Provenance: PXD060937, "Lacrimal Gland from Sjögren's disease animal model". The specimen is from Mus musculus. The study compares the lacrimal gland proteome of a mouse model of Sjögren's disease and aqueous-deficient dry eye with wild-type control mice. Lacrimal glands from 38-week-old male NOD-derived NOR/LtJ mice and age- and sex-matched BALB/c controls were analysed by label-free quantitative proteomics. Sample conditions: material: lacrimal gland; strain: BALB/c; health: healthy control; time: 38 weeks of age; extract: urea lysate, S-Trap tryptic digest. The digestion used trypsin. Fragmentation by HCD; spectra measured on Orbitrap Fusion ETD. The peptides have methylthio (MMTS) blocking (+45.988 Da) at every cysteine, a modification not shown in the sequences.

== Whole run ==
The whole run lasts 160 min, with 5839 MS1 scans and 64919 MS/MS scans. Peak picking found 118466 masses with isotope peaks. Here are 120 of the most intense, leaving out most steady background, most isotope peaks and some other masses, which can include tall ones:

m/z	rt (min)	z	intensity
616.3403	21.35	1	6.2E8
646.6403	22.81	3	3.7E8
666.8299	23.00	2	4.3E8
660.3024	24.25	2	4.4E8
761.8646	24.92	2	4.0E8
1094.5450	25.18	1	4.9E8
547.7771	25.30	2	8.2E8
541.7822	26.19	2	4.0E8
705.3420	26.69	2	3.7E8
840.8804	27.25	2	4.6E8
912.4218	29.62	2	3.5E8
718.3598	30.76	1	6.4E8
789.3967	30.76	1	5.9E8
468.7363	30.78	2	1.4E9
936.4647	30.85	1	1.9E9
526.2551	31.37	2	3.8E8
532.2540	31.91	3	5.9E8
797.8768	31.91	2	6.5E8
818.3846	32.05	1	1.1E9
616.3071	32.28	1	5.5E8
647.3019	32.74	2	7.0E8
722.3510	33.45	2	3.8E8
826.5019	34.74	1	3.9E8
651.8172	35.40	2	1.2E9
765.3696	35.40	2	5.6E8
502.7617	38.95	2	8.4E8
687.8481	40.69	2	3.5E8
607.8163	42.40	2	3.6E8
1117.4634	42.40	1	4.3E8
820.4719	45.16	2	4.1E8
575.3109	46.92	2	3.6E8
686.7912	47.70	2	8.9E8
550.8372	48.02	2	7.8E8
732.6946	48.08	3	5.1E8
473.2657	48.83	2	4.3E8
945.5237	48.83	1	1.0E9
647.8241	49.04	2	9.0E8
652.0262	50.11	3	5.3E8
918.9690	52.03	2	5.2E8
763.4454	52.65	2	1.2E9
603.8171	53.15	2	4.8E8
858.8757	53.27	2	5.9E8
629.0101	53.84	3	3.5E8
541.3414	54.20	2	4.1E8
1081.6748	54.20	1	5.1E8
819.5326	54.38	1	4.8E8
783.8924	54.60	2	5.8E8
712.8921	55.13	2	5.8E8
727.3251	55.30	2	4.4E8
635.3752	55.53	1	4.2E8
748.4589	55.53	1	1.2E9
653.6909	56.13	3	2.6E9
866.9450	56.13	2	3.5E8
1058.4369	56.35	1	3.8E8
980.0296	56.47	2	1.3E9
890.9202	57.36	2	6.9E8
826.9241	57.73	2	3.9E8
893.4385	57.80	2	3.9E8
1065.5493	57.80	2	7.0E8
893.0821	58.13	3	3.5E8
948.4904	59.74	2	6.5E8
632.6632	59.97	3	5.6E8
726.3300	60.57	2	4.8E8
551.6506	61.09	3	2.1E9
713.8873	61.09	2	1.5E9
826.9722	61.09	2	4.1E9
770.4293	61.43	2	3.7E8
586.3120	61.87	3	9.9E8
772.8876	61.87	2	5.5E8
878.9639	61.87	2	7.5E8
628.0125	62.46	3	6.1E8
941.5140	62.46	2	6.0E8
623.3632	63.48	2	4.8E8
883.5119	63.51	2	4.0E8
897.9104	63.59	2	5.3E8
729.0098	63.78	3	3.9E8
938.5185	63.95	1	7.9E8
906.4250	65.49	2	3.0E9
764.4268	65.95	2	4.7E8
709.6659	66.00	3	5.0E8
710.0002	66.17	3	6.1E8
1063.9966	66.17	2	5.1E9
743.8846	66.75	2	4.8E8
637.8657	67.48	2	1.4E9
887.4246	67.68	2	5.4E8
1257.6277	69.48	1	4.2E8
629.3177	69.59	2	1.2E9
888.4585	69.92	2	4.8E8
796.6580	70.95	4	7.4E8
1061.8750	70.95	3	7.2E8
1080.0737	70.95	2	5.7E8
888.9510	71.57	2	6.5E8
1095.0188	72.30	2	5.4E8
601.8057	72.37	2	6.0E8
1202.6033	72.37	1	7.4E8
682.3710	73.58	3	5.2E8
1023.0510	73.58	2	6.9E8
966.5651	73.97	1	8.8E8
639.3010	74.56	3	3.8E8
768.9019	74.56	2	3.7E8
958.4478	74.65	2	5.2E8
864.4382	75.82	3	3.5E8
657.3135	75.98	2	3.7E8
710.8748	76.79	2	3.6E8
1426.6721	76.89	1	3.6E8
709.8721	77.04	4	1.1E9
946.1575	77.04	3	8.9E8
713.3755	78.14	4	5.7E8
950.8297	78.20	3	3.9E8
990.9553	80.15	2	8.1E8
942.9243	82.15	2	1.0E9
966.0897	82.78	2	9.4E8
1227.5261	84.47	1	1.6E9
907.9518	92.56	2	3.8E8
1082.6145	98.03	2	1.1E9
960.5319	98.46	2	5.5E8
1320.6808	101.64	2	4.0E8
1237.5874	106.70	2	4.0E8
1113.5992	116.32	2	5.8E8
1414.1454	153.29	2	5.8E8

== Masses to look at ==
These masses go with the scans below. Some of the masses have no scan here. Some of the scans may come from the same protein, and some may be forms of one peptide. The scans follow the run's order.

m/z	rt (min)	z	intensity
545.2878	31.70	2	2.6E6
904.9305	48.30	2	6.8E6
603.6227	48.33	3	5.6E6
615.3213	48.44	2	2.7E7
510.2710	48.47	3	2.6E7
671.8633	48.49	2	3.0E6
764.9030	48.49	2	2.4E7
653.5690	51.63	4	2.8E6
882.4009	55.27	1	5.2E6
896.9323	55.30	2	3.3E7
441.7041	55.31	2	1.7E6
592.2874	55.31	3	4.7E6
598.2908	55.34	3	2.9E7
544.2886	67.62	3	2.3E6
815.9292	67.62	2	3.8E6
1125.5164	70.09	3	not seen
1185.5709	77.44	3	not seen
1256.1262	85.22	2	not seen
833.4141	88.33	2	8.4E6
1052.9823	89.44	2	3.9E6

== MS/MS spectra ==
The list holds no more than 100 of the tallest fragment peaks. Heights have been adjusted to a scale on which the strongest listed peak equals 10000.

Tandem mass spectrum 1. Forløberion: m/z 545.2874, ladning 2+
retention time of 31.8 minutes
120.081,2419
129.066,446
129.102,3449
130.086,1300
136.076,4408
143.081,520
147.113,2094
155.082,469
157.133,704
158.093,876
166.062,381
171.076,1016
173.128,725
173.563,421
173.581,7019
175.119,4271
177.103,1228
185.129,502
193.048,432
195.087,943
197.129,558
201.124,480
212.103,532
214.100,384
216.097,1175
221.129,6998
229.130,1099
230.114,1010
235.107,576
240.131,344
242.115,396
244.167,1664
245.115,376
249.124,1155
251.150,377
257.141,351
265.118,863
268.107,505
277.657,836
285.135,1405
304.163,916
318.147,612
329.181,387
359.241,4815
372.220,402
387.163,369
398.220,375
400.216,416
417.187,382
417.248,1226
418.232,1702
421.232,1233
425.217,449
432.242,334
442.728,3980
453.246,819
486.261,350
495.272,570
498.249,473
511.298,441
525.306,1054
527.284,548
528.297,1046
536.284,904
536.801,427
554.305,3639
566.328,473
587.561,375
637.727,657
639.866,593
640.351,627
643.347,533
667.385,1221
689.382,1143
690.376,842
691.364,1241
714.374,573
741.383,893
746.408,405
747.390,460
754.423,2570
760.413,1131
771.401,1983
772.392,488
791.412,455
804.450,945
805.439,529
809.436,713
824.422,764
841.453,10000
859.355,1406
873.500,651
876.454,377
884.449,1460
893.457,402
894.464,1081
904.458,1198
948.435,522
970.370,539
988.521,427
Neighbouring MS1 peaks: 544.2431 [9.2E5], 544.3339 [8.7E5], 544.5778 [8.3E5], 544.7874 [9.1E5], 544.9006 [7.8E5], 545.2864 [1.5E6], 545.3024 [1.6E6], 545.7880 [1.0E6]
Candidates:
1. TFSSLHIER (high, 99%)
Source protein: Dolichyl-phosphate beta-glucosyltransferase (Alg5, Q9DB25)
Identified fragments:
| m/z | ion |
|---|---|
| 120.081 | imm(F) |
| 158.093 | y1-NH3 |
| 175.119 | y1 |
| 221.129 | a2 |
| 249.124 | b2 |
| 277.657 | y4++ |
| 304.163 | y2 |
| 318.147 | b3-H2O |
| 400.216 | y3-NH3 |
| 417.248 | y3 |
| 421.232 | y7++ |
| 425.217 | int(SSLH) |
| 536.284 | precursor-H2O++ |
| 554.305 | y4 |
| 667.385 | y5 |
| 754.423 | y6 |
| 824.422 | y7-NH3 |
| 841.453 | y7 |
| 988.521 | y8 |

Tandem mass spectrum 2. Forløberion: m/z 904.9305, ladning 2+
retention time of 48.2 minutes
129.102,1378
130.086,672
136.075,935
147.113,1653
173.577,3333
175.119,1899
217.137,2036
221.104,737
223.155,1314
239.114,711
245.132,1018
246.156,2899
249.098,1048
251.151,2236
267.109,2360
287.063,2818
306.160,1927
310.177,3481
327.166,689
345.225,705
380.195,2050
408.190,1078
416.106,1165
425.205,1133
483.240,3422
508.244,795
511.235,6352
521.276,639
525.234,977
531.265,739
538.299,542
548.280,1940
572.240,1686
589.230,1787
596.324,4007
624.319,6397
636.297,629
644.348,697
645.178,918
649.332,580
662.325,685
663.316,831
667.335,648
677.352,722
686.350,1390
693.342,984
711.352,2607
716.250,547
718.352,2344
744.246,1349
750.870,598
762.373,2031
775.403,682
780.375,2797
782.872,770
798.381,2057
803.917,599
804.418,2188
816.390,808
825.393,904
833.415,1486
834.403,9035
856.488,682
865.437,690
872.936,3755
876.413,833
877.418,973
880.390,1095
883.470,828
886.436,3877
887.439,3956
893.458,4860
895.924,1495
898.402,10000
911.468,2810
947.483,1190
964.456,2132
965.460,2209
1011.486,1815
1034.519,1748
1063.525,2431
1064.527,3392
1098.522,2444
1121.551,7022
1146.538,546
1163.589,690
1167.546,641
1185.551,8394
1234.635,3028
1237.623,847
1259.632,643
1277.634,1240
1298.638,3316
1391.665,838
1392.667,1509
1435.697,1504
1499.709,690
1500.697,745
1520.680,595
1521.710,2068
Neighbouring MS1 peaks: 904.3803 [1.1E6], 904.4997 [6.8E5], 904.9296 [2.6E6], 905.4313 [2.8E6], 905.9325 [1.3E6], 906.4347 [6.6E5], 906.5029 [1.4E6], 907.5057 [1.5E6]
Candidates:
1. MLEHLSSLPTQM(ox)DYK (high, 99%)
Source protein: Signal peptidase complex subunit 1 (Spcs1, Q9D958)
Identified fragments:
| m/z | ion |
|---|---|
| 129.102 | y1-H2O |
| 130.086 | y1-NH3 |
| 136.075 | imm(Y) |
| 147.113 | y1 |
| 217.137 | a2 |
| 245.132 | b2 |
| 310.177 | y2 |
| 327.166 | int(PTQ) |
| 380.195 | int(LEH) |
| 425.205 | y3 |
| 483.240 | a4 |
| 508.244 | y4-CH4SO |
| 511.235 | b4 |
| 572.240 | y4 |
| 589.230 | int(PTQM(ox)D) |
| 596.324 | a5 |
| 624.319 | b5 |
| 636.297 | y5-CH4SO |
| 686.350 | y12-CH4SO++ |
| 693.342 | b6-H2O |
| 711.352 | b6 |
| 718.352 | y12++ |
| 750.870 | y13-CH4SO++ |
| 780.375 | b7-H2O |
| 782.872 | y13++ |
| 798.381 | b7 |
| 834.403 | y7-CH4SO |
| 872.936 | precursor-CH4SO++ |
| 880.390 | y7-H2O |
| 883.470 | a8 |
| 893.458 | b8-H2O |
| 895.924 | precursor-H2O++ |
| 898.402 | y7 |
| 911.468 | b8 |
| 947.483 | y8-CH4SO |
| 1011.486 | y8 |
| 1034.519 | y9-CH4SO |
| 1098.522 | y9 |
| 1121.551 | y10-CH4SO |
| 1167.546 | y10-H2O |
| 1185.551 | y10 |
| 1234.635 | y11-CH4SO |
| 1237.623 | b11 |
| 1298.638 | y11 |
| 1435.697 | y12 |

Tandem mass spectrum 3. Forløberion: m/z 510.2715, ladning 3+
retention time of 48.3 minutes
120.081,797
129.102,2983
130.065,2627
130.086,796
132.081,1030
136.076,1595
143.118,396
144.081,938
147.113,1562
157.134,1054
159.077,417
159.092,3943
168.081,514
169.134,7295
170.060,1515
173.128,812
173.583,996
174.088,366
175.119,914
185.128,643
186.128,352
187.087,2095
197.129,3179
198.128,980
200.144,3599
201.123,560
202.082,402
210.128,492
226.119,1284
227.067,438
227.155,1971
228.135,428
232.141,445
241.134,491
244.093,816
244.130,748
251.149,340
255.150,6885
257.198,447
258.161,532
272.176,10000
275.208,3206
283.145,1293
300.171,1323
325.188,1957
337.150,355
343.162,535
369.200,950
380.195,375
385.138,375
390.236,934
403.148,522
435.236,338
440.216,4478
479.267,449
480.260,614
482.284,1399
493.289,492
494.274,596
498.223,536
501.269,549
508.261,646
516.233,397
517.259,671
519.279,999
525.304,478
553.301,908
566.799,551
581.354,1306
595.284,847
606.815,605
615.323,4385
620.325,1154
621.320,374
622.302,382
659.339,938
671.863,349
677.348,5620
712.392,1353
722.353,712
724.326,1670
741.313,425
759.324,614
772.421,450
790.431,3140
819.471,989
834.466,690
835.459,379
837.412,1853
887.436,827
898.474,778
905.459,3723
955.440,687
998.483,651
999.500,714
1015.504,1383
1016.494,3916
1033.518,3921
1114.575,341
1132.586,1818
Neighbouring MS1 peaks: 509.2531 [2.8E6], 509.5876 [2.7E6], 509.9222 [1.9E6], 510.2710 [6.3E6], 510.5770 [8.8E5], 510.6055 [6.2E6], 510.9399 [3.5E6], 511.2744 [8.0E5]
Candidates:
1. WLPVQDLGTEDKK (high, 99%)
Source protein: Signal peptidase complex subunit 1 (Spcs1, Q9D958)
Identified fragments:
| m/z | ion |
|---|---|
| 129.102 | y1-H2O |
| 130.086 | y1-NH3 |
| 147.113 | y1 |
| 159.077 | int(GT) |
| 159.092 | imm(W) |
| 169.134 | int(PV-CO) |
| 197.129 | int(PV) |
| 228.135 | int(VQ) |
| 244.093 | int(QD) |
| 244.130 | int(DK) |
| 257.198 | y2-H2O |
| 272.176 | a2 |
| 275.208 | y2 |
| 300.171 | b2 |
| 325.188 | int(PVQ) |
| 343.162 | int(VQD) |
| 390.236 | y3 |
| 403.148 | int(GTED) |
| 440.216 | int(PVQD) |
| 501.269 | y4-H2O |
| 508.261 | y9-H2O++ |
| 517.259 | y9++ |
| 519.279 | y4 |
| 553.301 | int(PVQDL) |
| 566.799 | y10++ |
| 606.815 | y11-NH3++ |
| 615.323 | y11++ |
| 620.325 | y5 |
| 659.339 | y6-H2O |
| 671.863 | y12++ |
| 677.348 | y6 |
| 722.353 | b6-NH3 |
| 772.421 | y7-H2O |
| 790.431 | y7 |
| 905.459 | y8 |
| 1015.504 | y9-H2O |
| 1016.494 | y9-NH3 |
| 1033.518 | y9 |
| 1114.575 | y10-H2O |
| 1132.586 | y10 |

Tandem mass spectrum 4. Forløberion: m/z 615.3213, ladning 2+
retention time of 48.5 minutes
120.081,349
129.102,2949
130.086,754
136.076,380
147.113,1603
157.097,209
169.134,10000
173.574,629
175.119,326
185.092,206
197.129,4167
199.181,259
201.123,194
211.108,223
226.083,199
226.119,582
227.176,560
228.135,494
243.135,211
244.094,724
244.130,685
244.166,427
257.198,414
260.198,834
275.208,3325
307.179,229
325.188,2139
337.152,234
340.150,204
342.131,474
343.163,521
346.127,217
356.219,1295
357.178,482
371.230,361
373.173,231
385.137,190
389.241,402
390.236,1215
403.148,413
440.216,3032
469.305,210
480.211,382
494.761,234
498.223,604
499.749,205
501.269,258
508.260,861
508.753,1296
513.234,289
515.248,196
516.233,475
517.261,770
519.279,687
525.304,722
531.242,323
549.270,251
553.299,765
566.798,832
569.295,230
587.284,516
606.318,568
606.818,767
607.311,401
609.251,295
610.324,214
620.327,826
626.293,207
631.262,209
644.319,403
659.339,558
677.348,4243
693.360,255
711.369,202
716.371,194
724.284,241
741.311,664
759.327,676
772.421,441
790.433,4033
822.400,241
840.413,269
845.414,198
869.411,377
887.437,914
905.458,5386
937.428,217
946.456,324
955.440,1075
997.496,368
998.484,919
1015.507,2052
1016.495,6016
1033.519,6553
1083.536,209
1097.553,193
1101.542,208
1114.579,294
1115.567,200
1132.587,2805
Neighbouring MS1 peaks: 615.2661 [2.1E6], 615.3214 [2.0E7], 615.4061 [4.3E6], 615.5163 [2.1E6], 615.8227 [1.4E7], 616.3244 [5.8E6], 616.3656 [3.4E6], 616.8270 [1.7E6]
Compared with scan 3, this peptide measures about 299.16 Da lighter. The two peak together, so the shorter may have broken off the longer in the ion source. The peaks in common include scan 3's y5, y6, y7, y8, y9, y9++, y10 and y10++.
Candidates:
1. PVQDLGTEDKK (high, 99%)
Source protein: Signal peptidase complex subunit 1 (Spcs1, Q9D958)
Identified fragments:
| m/z | ion |
|---|---|
| 129.102 | y1-H2O |
| 130.086 | y1-NH3 |
| 147.113 | y1 |
| 169.134 | a2 |
| 197.129 | b2 |
| 228.135 | int(VQ) |
| 244.094 | int(QD) |
| 244.130 | int(DK) |
| 257.198 | y2-H2O |
| 275.208 | y2 |
| 307.179 | b3-H2O |
| 325.188 | b3 |
| 343.163 | int(VQD) |
| 346.127 | int(TED) |
| 357.178 | int(QDL) |
| 373.173 | int(EDK) |
| 390.236 | y3 |
| 403.148 | int(GTED) |
| 440.216 | b4 |
| 501.269 | y4-H2O |
| 508.260 | y9-H2O++ |
| 508.753 | y9-NH3++ |
| 517.261 | y9++ |
| 519.279 | y4 |
| 525.304 | a5 |
| 553.299 | b5 |
| 566.798 | y10++ |
| 606.318 | precursor-H2O++ |
| 606.818 | precursor-H2O++ iso1 |
| 610.324 | b6 |
| 620.327 | y5 |
| 659.339 | y6-H2O |
| 677.348 | y6 |
| 693.360 | b7-H2O |
| 711.369 | b7 |
| 772.421 | y7-H2O |
| 790.433 | y7 |
| 822.400 | b8-H2O |
| 840.413 | b8 |
| 905.458 | y8 |
| 937.428 | b9-H2O |
| 955.440 | b9 |
| 1015.507 | y9-H2O |
| 1016.495 | y9-NH3 |
| 1033.519 | y9 |
| 1083.536 | b10 |
| 1114.579 | y10-H2O |
| 1115.567 | y10-NH3 |
| 1132.587 | y10 |

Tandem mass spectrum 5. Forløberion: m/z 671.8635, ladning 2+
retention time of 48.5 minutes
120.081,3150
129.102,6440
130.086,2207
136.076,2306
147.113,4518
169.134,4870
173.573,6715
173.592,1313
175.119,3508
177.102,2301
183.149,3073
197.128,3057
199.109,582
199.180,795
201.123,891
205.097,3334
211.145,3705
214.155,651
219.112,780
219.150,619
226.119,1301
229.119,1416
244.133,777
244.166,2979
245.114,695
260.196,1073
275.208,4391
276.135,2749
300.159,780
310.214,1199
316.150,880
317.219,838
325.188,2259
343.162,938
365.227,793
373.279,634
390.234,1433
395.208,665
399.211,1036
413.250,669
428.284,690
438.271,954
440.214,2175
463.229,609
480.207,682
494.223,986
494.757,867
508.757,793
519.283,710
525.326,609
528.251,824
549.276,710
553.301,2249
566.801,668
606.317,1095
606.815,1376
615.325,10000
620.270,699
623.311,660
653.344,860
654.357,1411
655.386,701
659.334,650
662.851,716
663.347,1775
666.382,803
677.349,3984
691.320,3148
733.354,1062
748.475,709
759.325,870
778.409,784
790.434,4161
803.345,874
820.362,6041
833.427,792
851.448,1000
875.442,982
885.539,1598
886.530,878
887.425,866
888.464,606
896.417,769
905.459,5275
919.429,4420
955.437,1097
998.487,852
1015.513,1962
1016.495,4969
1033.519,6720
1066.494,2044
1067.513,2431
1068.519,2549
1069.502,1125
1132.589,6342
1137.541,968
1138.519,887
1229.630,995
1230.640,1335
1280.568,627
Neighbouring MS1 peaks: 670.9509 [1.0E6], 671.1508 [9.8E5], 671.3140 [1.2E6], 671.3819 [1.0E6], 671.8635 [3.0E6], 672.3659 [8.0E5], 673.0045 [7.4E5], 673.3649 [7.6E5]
Compared with scan 4, this peptide measures about 113.08 Da heavier. Recurring here: scan 4's y3, y4, y6, y7, y8, y9, y10 and y10++. Moved by the same mass: scan 4's b2 to 310.214 (b3 here), b3 to 438.271 (b4 here), b4 to 553.301 (b5 here), b5 to 666.382 (b6 here), b9 to 1068.519 (b10 here).
Candidates:
1. LPVQDLGTEDKK (high, 99%)
Source protein: Signal peptidase complex subunit 1 (Spcs1, Q9D958)
Identified fragments:
| m/z | ion |
|---|---|
| 129.102 | y1-H2O |
| 130.086 | y1-NH3 |
| 147.113 | y1 |
| 169.134 | int(PV-CO) |
| 183.149 | a2 |
| 197.128 | int(PV) |
| 201.123 | int(DL-CO) |
| 211.145 | b2 |
| 229.119 | int(DL) |
| 275.208 | y2 |
| 310.214 | b3 |
| 325.188 | int(PVQ) |
| 343.162 | int(VQD) |
| 390.234 | y3 |
| 438.271 | b4 |
| 440.214 | int(PVQD) |
| 508.757 | y9-NH3++ |
| 519.283 | y4 |
| 553.301 | b5 |
| 566.801 | y10++ |
| 606.317 | y11-H2O++ |
| 606.815 | y11-NH3++ |
| 615.325 | y11++ |
| 659.334 | y6-H2O |
| 662.851 | precursor-H2O++ |
| 663.347 | precursor-NH3++ |
| 666.382 | b6 |
| 677.349 | y6 |
| 790.434 | y7 |
| 905.459 | y8 |
| 1015.513 | y9-H2O |
| 1016.495 | y9-NH3 |
| 1033.519 | y9 |
| 1068.519 | b10 |
| 1132.589 | y10 |
| 1229.630 | y11 |
| 1230.640 | y11 iso1 |

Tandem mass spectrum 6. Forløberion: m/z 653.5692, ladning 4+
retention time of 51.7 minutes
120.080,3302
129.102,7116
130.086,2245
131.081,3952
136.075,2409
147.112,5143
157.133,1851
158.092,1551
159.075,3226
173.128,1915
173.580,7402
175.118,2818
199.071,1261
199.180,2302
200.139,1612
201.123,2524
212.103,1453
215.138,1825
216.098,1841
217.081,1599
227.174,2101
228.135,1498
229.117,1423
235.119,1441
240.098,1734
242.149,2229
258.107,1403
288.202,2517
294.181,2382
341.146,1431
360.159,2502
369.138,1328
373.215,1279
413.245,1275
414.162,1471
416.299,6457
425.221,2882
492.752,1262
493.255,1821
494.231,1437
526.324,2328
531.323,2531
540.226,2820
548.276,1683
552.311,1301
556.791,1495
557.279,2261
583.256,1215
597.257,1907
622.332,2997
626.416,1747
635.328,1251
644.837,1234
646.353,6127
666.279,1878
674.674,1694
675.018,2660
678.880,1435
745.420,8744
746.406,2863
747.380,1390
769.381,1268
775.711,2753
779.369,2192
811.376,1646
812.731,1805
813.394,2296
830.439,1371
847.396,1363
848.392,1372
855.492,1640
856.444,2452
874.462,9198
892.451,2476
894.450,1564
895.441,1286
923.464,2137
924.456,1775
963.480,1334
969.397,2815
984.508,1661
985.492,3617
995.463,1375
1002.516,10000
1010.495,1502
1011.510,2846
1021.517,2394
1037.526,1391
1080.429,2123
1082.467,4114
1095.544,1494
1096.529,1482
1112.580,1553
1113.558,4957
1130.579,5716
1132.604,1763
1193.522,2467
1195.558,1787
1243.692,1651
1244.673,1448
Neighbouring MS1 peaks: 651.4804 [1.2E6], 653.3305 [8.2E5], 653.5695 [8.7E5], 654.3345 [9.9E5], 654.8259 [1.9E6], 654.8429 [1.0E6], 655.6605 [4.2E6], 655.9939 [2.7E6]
Candidates:
1. ASQSSEPHESSQLLQQEVDDLRK (high, 99%)
Source protein: Thyroid hormone receptor interactor 11 (Trip11, B2RY51)
Identified fragments:
| m/z | ion |
|---|---|
| 129.102 | y1-H2O |
| 130.086 | y1-NH3 |
| 131.081 | a2 |
| 147.112 | y1 |
| 159.075 | b2 |
| 199.071 | int(SE-H2O) |
| 199.180 | int(LL-CO) |
| 200.139 | y3-NH3++ |
| 201.123 | int(EV-CO) |
| 216.098 | int(SQ) |
| 217.081 | int(SE) |
| 227.174 | int(LL) |
| 229.117 | int(EV) |
| 235.119 | int(PH) |
| 240.098 | int(QE-H2O) |
| 242.149 | int(QL) |
| 258.107 | int(QE) |
| 373.215 | y6++ |
| 416.299 | y3 |
| 492.752 | y8-H2O++ |
| 493.255 | y8-NH3++ |
| 531.323 | y4 |
| 556.791 | y9-H2O++ |
| 557.279 | y9-NH3++ |
| 622.332 | y10++ |
| 646.353 | y5 |
| 666.279 | int(PHESSQ) |
| 674.674 | y17+++ |
| 678.880 | y11++ |
| 745.420 | y6 |
| 775.711 | y20+++ |
| 847.396 | y22+++ |
| 856.444 | y7-H2O |
| 874.462 | y7 |
| 894.450 | y15++ |
| 984.508 | y8-H2O |
| 985.492 | y8-NH3 |
| 1002.516 | y8 |
| 1011.510 | y17++ |
| 1112.580 | y9-H2O |
| 1113.558 | y9-NH3 |
| 1130.579 | y9 |

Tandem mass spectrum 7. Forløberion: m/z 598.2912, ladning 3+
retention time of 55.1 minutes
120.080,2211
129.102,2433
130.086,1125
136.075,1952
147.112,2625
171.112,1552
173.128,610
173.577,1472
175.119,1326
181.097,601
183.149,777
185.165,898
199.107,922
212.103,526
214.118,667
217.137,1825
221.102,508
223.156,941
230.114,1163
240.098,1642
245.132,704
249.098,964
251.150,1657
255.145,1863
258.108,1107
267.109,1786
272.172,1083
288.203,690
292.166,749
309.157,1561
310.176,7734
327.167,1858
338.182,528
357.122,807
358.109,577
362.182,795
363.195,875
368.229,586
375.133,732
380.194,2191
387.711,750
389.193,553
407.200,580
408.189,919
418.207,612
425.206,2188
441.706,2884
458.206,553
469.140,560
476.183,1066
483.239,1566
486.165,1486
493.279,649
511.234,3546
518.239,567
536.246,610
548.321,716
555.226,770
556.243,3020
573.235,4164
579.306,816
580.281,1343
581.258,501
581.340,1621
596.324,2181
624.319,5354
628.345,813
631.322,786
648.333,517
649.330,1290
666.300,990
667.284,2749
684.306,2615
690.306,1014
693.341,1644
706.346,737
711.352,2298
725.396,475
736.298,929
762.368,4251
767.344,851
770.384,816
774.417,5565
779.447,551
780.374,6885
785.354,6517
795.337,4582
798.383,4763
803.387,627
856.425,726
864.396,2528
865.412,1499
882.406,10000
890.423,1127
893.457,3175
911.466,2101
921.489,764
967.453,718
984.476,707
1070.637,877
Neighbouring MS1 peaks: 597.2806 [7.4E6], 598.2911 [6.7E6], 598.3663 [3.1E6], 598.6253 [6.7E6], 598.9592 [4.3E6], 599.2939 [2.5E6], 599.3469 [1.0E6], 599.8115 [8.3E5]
Relative to scan 2, the neutral mass is about 15.99 Da lighter. Shared peaks include scan 2's b4, b5, b6, b7, b8, y1, y2 and y3. Shifted by that mass: that scan's y4 to 556.243, y7 to 882.406.
Candidates:
1. MLEHLSSLPTQMDYK (high, 99%)
Source protein: Signal peptidase complex subunit 1 (Spcs1, Q9D958)
Identified fragments:
| m/z | ion |
|---|---|
| 129.102 | y1-H2O |
| 130.086 | y1-NH3 |
| 136.075 | imm(Y) |
| 147.112 | y1 |
| 171.112 | int(PT-CO) |
| 181.097 | int(PT-H2O) |
| 199.107 | int(PT) |
| 212.103 | int(TQ-H2O) |
| 217.137 | a2 |
| 223.156 | int(HL-CO) |
| 230.114 | int(TQ) |
| 245.132 | b2 |
| 249.098 | int(EH-H2O) |
| 251.150 | int(HL) |
| 267.109 | int(EH) |
| 292.166 | y2-H2O |
| 309.157 | int(PTQ-H2O) |
| 310.176 | y2 |
| 327.167 | int(PTQ) |
| 362.182 | int(LEH-H2O) |
| 375.133 | int(QMD) |
| 380.194 | int(LEH) |
| 425.206 | y3 |
| 441.706 | y7++ |
| 458.206 | int(PTQM) |
| 476.183 | int(TQMD) |
| 483.239 | a4 |
| 493.279 | int(LEHL) |
| 511.234 | b4 |
| 556.243 | y4 |
| 573.235 | int(PTQMD) |
| 596.324 | a5 |
| 624.319 | b5 |
| 667.284 | y5-NH3 |
| 684.306 | y5 |
| 693.341 | b6-H2O |
| 711.352 | b6 |
| 736.298 | int(PTQMDY) |
| 767.344 | y6-H2O |
| 770.384 | a7 |
| 780.374 | b7-H2O |
| 785.354 | y6 |
| 798.383 | b7 |
| 864.396 | y7-H2O |
| 882.406 | y7 |
| 893.457 | b8-H2O |
| 911.466 | b8 |
Likely interfering peptide: SSTFPELPYR/2 at m/z 598.80, with y1 175.119, y2 338.182, y4 548.321, b7 762.368, y6 774.417, y7 921.489

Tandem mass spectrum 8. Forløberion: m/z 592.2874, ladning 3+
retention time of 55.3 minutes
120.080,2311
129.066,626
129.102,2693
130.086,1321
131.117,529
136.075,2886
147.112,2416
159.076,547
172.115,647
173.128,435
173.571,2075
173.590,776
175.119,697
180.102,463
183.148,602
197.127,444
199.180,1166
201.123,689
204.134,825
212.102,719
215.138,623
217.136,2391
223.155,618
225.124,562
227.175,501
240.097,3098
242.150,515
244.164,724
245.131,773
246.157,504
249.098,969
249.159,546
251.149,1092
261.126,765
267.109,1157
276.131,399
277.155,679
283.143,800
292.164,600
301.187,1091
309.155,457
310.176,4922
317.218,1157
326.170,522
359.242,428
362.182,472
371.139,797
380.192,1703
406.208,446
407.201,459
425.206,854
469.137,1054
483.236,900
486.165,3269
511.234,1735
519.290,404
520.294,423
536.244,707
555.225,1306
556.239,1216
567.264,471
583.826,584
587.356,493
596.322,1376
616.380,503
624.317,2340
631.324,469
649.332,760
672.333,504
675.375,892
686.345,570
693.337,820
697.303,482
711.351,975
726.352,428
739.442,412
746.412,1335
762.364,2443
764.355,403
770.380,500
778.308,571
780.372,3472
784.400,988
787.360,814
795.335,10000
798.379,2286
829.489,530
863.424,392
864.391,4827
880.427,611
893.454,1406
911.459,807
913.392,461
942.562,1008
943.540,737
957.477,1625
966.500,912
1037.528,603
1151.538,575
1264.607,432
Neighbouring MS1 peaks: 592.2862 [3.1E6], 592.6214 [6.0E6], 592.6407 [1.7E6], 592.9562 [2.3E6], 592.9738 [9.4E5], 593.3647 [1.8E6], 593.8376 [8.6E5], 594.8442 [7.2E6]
Compared with scan 7, this peptide measures about 18.01 Da lighter. The peaks in common include scan 7's b5, b6, b7, b8, y1, y2, y3 and y4. Moved by the same mass: that scan's y7 to 864.391.
Candidates:
1. MLEHLSSLPT(-h2o)QMDYK (fairly high, 85%)
Source protein: Signal peptidase complex subunit 1 (Spcs1, Q9D958)
Identified fragments:
| m/z | ion |
|---|---|
| 129.102 | y1-H2O |
| 130.086 | y1-NH3 |
| 136.075 | imm(Y) |
| 147.112 | y1 |
| 217.136 | a2 |
| 245.131 | b2 |
| 292.164 | y2-H2O |
| 309.155 | int(PT(-h2o)Q) |
| 310.176 | y2 |
| 362.182 | int(LEH-H2O) |
| 380.192 | int(LEH) |
| 425.206 | y3 |
| 483.236 | a4 |
| 511.234 | b4 |
| 555.225 | int(PT(-h2o)QMD) |
| 556.239 | y4 |
| 567.264 | y10-H2O++ |
| 596.322 | a5 |
| 624.317 | b5 |
| 693.337 | b6-H2O |
| 711.351 | b6 |
| 770.380 | a7 |
| 780.372 | b7-H2O |
| 798.379 | b7 |
| 864.391 | y7 |
| 893.454 | b8-H2O |
| 911.459 | b8 |
| 1151.538 | y10 |
| 1264.607 | y11 |

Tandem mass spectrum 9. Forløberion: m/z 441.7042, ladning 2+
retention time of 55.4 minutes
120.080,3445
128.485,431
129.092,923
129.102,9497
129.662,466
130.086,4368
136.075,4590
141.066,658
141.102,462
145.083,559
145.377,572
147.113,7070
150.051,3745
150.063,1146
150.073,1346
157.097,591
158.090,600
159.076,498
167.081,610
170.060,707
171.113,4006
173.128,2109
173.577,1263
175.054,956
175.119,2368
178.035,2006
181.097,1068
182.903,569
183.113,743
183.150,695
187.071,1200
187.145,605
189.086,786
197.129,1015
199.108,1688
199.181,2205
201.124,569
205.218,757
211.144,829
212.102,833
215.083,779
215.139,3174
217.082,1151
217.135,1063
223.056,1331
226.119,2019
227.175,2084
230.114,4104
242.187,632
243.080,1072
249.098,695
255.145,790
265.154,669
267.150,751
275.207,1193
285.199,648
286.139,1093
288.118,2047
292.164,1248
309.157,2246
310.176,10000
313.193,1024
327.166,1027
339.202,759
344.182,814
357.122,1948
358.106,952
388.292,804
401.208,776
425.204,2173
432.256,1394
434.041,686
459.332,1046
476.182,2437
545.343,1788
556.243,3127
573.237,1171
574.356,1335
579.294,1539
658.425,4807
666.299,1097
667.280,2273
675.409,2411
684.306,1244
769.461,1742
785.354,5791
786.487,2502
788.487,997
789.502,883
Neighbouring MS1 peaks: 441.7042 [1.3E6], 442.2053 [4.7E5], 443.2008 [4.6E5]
Relative to scan 7, the neutral mass is about 910.46 Da lighter. Shared peaks include that scan's y1, y2, y3, y4, y5 and y6.
Candidates:
1. PTQMDYK (high, 99%)
Source protein: Signal peptidase complex subunit 1 (Spcs1, Q9D958)
Identified fragments:
| m/z | ion |
|---|---|
| 129.102 | y1-H2O |
| 130.086 | y1-NH3 |
| 136.075 | imm(Y) |
| 147.113 | y1 |
| 171.113 | a2 |
| 181.097 | b2-H2O |
| 199.108 | b2 |
| 292.164 | y2-H2O |
| 309.157 | b3-H2O |
| 310.176 | y2 |
| 327.166 | b3 |
| 425.204 | y3 |
| 476.182 | int(TQMD) |
| 556.243 | y4 |
| 573.237 | b5 |
| 666.299 | y5-H2O |
| 667.280 | y5-NH3 |
| 684.306 | y5 |
| 785.354 | y6 |

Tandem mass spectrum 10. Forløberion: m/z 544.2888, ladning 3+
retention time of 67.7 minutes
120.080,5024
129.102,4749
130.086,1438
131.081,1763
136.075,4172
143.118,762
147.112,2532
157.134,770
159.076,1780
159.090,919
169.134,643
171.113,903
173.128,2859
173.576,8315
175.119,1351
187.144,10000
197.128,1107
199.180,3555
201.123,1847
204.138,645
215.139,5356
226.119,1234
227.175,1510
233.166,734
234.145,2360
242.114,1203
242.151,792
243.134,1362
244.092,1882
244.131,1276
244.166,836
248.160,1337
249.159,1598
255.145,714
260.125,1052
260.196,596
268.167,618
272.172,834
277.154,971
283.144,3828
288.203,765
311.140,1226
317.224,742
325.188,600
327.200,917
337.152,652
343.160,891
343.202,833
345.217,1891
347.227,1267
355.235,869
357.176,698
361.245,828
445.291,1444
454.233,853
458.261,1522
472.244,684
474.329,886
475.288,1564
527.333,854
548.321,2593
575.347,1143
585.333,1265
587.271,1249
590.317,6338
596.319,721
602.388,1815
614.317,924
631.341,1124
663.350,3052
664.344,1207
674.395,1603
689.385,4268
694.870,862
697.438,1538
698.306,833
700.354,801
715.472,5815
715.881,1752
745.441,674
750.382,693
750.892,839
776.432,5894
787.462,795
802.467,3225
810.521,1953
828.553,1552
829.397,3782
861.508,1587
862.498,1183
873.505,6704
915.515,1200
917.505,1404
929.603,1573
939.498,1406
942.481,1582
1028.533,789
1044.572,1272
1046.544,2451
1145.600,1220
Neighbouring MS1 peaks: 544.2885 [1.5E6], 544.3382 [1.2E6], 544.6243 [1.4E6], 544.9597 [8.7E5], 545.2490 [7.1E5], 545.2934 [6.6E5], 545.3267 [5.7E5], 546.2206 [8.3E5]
Candidates:
1. LEDKVEDLVDQLSK (high, 99%)
Source protein: Thyroid hormone receptor interactor 11 (Trip11, B2RY51)
Identified fragments:
| m/z | ion |
|---|---|
| 129.102 | y1-H2O |
| 130.086 | y1-NH3 |
| 147.112 | y1 |
| 215.139 | a2 |
| 234.145 | y2 |
| 243.134 | b2 |
| 343.160 | int(VDQ) |
| 347.227 | y3 |
| 357.176 | int(DQL) |
| 458.261 | y4-NH3 |
| 472.244 | int(EDKV) |
| 475.288 | y4 |
| 585.333 | b5 |
| 590.317 | y5 |
| 689.385 | y6 |
| 694.870 | y12++ |
| 750.382 | y13-H2O++ |
| 802.467 | y7 |
| 829.397 | b7 |
| 917.505 | y8 |
| 942.481 | b8 |
| 1028.533 | y9-H2O |
| 1046.544 | y9 |
| 1145.600 | y10 |
Likely interfering peptide: FYLDLYPR/2 at m/z 543.78, with y1 175.119, y2 272.172, b2 311.140, y4 548.321, y5 663.350, y6 776.432, y7 939.498

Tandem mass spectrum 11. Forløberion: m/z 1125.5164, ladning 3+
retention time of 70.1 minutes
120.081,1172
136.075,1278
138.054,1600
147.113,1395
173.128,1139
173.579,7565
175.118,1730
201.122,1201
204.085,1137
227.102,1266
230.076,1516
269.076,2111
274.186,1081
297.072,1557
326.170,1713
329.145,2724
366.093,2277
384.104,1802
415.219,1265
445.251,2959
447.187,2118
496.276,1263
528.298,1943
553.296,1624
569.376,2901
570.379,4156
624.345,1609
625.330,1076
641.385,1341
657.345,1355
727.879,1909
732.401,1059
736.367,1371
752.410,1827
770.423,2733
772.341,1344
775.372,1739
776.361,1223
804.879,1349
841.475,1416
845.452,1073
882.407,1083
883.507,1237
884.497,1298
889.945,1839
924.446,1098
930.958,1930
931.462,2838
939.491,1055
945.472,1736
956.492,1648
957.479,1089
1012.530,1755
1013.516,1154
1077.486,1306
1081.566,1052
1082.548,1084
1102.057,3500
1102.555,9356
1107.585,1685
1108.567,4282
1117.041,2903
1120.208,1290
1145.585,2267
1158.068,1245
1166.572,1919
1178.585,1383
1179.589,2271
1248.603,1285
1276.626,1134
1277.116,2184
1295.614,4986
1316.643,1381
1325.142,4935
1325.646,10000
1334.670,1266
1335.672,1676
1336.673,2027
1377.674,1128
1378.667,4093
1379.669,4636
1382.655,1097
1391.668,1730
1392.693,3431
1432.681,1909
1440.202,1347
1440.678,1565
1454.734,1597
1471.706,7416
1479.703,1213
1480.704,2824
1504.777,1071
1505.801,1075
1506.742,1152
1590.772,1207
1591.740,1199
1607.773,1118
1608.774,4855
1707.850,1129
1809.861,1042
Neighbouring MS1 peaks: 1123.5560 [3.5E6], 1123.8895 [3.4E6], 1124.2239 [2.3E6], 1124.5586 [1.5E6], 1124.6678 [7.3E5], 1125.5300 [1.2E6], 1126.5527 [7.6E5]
Candidates:
1. CFSIDNPGYEPEVVAVHPGGDTVAVGGTDGNVR (high, 99%)
Source protein: WD repeat-containing protein 1 (Wdr1, O88342)
Identified fragments:
| m/z | ion |
|---|---|
| 120.081 | imm(F) |
| 136.075 | imm(Y) |
| 175.118 | y1 |
| 230.076 | int(GGD) |
| 269.076 | a2 |
| 274.186 | y2 |
| 297.072 | b2 |
| 326.170 | int(PEV) |
| 366.093 | b3-H2O |
| 384.104 | b3 |
| 445.251 | y4 |
| 447.187 | int(PGYE) |
| 496.276 | int(PEVVA) |
| 736.367 | y16++ |
| 775.372 | y8 |
| 804.879 | y17++ |
| 889.945 | y19++ |
| 930.958 | y20-NH3++ |
| 931.462 | y20-NH3++ iso1 |
| 939.491 | y20++ |
| 945.472 | y10 |
| 1102.057 | y23++ |
| 1145.585 | y12 |
| 1158.068 | y24-NH3++ |
| 1166.572 | y24++ |
| 1276.626 | y26++ |
| 1316.643 | y27-NH3++ |
| 1325.142 | y27++ |
| 1325.646 | y27++ iso1 |
| 1471.706 | y16 |
| 1590.772 | y17-H2O |
| 1591.740 | y17-NH3 |
| 1608.774 | y17 |
| 1707.850 | y18 |

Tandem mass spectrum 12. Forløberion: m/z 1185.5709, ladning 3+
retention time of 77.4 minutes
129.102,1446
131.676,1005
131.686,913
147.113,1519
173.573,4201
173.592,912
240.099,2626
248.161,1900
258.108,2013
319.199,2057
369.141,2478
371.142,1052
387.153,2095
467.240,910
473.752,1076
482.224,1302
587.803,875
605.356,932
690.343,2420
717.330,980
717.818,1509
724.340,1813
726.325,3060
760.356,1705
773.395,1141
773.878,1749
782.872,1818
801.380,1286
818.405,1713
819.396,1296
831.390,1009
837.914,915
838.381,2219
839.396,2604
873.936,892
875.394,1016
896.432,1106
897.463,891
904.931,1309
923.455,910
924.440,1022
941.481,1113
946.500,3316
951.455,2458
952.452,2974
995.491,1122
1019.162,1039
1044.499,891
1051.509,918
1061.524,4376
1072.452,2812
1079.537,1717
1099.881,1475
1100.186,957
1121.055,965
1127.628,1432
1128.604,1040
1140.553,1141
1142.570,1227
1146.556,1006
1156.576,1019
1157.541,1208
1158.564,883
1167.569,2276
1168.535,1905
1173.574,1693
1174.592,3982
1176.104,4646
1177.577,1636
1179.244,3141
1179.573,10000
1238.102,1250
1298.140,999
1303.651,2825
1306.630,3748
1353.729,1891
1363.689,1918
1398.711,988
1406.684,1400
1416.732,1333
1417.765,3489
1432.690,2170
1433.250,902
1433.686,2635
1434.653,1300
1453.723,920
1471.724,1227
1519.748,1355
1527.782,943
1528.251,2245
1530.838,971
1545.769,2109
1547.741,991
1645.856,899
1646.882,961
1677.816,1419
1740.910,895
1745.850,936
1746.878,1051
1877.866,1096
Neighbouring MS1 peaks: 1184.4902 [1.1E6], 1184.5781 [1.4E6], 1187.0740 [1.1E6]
Candidates:
1. EQELNQSIHENEILMAELEELDKQNQEATK isolated at M+1 (high, 99%)
Source protein: Thyroid hormone receptor interactor 11 (Trip11, B2RY51)
Identified fragments:
| m/z | ion |
|---|---|
| 129.102 | y1-H2O |
| 147.113 | y1 |
| 240.099 | b2-H2O |
| 248.161 | y2 |
| 258.108 | b2 |
| 319.199 | y3 |
| 369.141 | b3-H2O |
| 387.153 | b3 |
| 473.752 | y8++ |
| 482.224 | b4-H2O |
| 587.803 | y10++ |
| 690.343 | y6 |
| 717.330 | b12-H2O++ |
| 717.818 | b12-NH3++ |
| 724.340 | b6-H2O |
| 726.325 | b12++ |
| 773.395 | y13++ |
| 782.872 | b13++ |
| 801.380 | y7-NH3 |
| 818.405 | y7 |
| 837.914 | y14++ |
| 839.396 | b14++ |
| 896.432 | b15-NH3++ |
| 904.931 | b15++ |
| 924.440 | b8-H2O |
| 946.500 | y8 |
| 995.491 | y17++ |
| 1044.499 | y9-NH3 |
| 1061.524 | y9 |
| 1173.574 | y20++ |
| 1174.592 | y10 |
| 1179.244 | precursor-H2O+++ |
| 1179.573 | precursor-NH3+++ |
| 1238.102 | y21++ |
| 1298.140 | y22-NH3++ |
| 1303.651 | y11 |
| 1306.630 | y22++ |
| 1406.684 | y24++ |
| 1432.690 | y12 |
| 1433.686 | y12 iso1 |
| 1527.782 | y13-H2O |
| 1545.769 | y13 |
| 1677.816 | b14 |
| 1745.850 | y15 |

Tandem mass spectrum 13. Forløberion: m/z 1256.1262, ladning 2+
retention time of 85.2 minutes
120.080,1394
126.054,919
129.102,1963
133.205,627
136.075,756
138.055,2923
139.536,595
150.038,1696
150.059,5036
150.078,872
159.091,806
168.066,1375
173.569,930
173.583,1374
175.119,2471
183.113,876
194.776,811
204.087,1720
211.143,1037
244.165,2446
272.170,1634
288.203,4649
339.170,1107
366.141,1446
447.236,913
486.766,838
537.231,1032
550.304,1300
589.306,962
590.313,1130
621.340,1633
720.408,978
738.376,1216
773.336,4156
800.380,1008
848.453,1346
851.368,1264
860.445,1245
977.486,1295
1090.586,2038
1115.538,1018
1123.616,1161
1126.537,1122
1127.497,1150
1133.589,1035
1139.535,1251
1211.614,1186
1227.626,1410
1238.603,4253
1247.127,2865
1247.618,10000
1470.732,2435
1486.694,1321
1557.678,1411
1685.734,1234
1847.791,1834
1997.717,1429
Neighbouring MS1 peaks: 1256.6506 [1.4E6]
Candidates:
1. QNLSEVEQLNEHLEQVAFDLR (high, 99%)
Source protein: Thyroid hormone receptor interactor 11 (Trip11, B2RY51)
Identified fragments:
| m/z | ion |
|---|---|
| 120.080 | imm(F) |
| 175.119 | y1 |
| 288.203 | y2 |
| 339.170 | b3-NH3 |
| 550.304 | y4 |
| 621.340 | y5 |
| 720.408 | y6 |
| 800.380 | b7 |
| 848.453 | y7 |
| 977.486 | y8 |
| 1090.586 | y9 |
| 1227.626 | y10 |
| 1247.127 | precursor-H2O++ |
| 1247.618 | precursor-NH3++ |
| 1470.732 | y12 |

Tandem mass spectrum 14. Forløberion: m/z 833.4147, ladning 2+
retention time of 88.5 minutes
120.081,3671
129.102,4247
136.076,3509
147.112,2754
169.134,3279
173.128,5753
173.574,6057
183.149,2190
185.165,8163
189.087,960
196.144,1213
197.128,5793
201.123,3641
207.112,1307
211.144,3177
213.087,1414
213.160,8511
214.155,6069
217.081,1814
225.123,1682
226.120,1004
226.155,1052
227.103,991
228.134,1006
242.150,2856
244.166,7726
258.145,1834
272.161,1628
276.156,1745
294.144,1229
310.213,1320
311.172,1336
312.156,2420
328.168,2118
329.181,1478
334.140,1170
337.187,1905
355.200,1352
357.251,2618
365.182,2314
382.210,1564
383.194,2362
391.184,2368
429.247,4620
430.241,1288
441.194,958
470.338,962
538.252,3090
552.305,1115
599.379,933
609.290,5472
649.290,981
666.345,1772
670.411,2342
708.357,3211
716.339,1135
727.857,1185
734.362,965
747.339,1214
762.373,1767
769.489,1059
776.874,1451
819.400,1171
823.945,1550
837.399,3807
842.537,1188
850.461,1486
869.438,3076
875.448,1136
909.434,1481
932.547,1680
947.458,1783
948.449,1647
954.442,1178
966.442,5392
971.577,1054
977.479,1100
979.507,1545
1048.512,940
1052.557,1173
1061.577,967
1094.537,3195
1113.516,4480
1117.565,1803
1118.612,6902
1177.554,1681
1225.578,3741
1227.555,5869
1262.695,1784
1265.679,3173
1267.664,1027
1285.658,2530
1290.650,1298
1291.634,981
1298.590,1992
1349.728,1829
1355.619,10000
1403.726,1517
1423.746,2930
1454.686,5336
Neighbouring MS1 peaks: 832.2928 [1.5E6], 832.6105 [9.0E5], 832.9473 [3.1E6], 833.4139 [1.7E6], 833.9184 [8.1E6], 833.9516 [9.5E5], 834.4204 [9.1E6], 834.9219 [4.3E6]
Candidates:
1. LPVMMDEALNYLEK (fairly high, 90%)
Source protein: Dolichyl-phosphate beta-glucosyltransferase (Alg5, Q9DB25)
Identified fragments:
| m/z | ion |
|---|---|
| 129.102 | y1-H2O |
| 136.076 | imm(Y) |
| 147.112 | y1 |
| 183.149 | a2 |
| 211.144 | b2 |
| 258.145 | y2-H2O |
| 276.156 | y2 |
| 310.213 | b3 |
| 552.305 | y4 |
| 666.345 | y5 |
| 776.874 | y13++ |
| 850.461 | y7 |
| 979.507 | y8 |
| 1094.537 | y9 |
| 1225.578 | y10 |
Likely interfering peptide: VLVGANFEEVAFDEK/2 at m/z 833.92, with b2 213.160, y3 391.184, y4 538.252, y5 609.290, y6 708.357, y7 837.399, y8 966.442, y9 1113.516, y10 1227.555, y11 1298.590, y12 1355.619, y13 1454.686

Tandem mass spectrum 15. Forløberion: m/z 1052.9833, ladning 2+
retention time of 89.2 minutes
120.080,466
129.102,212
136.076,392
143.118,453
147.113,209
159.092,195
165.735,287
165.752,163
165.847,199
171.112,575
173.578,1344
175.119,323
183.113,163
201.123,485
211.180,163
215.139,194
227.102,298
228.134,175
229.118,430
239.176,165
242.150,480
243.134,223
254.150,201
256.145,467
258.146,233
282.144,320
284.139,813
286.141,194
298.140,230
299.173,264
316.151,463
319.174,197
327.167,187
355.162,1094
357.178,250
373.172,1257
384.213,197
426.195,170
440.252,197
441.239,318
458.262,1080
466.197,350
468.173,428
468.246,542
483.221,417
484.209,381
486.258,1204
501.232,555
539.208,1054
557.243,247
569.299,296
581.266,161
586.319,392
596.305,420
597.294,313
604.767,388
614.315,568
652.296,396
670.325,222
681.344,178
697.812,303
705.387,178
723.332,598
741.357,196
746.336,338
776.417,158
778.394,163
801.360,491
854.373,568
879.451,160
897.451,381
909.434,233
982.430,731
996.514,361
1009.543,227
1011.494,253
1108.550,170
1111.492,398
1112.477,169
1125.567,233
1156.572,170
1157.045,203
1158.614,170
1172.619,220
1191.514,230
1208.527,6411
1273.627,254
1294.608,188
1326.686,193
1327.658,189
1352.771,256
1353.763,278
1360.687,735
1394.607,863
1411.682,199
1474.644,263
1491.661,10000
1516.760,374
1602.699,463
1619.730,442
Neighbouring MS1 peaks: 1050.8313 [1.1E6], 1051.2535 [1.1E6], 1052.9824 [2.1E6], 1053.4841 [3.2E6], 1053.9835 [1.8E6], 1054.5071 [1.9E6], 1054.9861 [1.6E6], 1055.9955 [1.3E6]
Candidates:
1. GLSDLQPWPEQMAIACGSR (high, 99%)
Source protein: Dolichyl-phosphate beta-glucosyltransferase (Alg5, Q9DB25)
Identified fragments:
| m/z | ion |
|---|---|
| 143.118 | a2 |
| 159.092 | imm(W) |
| 171.112 | b2 |
| 175.119 | y1 |
| 183.113 | int(LS-H2O) |
| 201.123 | int(LS) |
| 227.102 | int(PE) |
| 229.118 | int(DL) |
| 242.150 | int(LQ) |
| 256.145 | int(PW-CO) |
| 258.146 | b3 |
| 284.139 | int(PW) |
| 298.140 | int(LSD-H2O) |
| 316.151 | int(LSD) |
| 319.174 | y3 |
| 355.162 | b4-H2O |
| 357.178 | int(DLQ) |
| 373.172 | b4 |
| 458.262 | a5 |
| 468.173 | y4 |
| 468.246 | b5-H2O |
| 486.258 | b5 |
| 539.208 | y5 |
| 557.243 | int(PEQMA) |
| 586.319 | a6 |
| 596.305 | b6-H2O |
| 597.294 | b6-NH3 |
| 604.767 | y11++ |
| 614.315 | b6 |
| 652.296 | y6 |
| 670.325 | int(PEQMAI) |
| 697.812 | y12++ |
| 723.332 | y7 |
| 746.336 | y13++ |
| 801.360 | y14-H2O++ |
| 854.373 | y8 |
| 897.451 | b8 |
| 982.430 | y9 |
| 1208.527 | y11 |
| 1394.607 | y12 |
| 1474.644 | y13-NH3 |
| 1491.661 | y13 |
| 1602.699 | y14-NH3 |
| 1619.730 | y14 |

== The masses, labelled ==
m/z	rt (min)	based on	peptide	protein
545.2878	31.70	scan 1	TFSSLHIER	Alg5
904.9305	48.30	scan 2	MLEHLSSLPTQM(ox)DYK	Spcs1
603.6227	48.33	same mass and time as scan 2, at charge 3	MLEHLSSLPTQM(ox)DYK	Spcs1
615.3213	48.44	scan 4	PVQDLGTEDKK	Spcs1
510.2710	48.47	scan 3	WLPVQDLGTEDKK	Spcs1
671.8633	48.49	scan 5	LPVQDLGTEDKK	Spcs1
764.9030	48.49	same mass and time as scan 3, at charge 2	WLPVQDLGTEDKK	Spcs1
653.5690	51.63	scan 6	ASQSSEPHESSQLLQQEVDDLRK	Trip11
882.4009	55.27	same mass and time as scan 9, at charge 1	PTQMDYK	Spcs1
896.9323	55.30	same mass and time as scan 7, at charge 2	MLEHLSSLPTQMDYK	Spcs1
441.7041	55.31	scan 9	PTQMDYK	Spcs1
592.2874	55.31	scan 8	MLEHLSSLPT(-h2o)QMDYK	Spcs1
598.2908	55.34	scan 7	MLEHLSSLPTQMDYK	Spcs1
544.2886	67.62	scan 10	LEDKVEDLVDQLSK	Trip11
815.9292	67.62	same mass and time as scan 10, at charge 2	LEDKVEDLVDQLSK	Trip11
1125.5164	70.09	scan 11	CFSIDNPGYEPEVVAVHPGGDTVAVGGTDGNVR	Wdr1
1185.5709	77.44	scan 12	EQELNQSIHENEILMAELEELDKQNQEATK isolated at M+1	Trip11
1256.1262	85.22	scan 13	QNLSEVEQLNEHLEQVAFDLR	Trip11
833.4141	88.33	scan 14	LPVMMDEALNYLEK	Alg5
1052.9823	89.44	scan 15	GLSDLQPWPEQMAIACGSR	Alg5

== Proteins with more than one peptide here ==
- Scans 1, 14 and 15: 3 peptides of Dolichyl-phosphate beta-glucosyltransferase (Alg5, Q9DB25). These scans cover residues 80-93, 179-197 and 249-257 of its 324 residues.
- Scans 2, 3, 4, 5, 7, 8 and 9: 5 peptides of Signal peptidase complex subunit 1 (Spcs1, Q9D958). These scans cover residues 60-74 and 136-148 of its 161 residues.
- Scans 6, 10, 12 and 13: 4 peptides of Thyroid hormone receptor interactor 11 (Trip11, B2RY51). These scans cover residues 480-509, 581-594, 656-676 and 1329-1351 of its 1976 residues.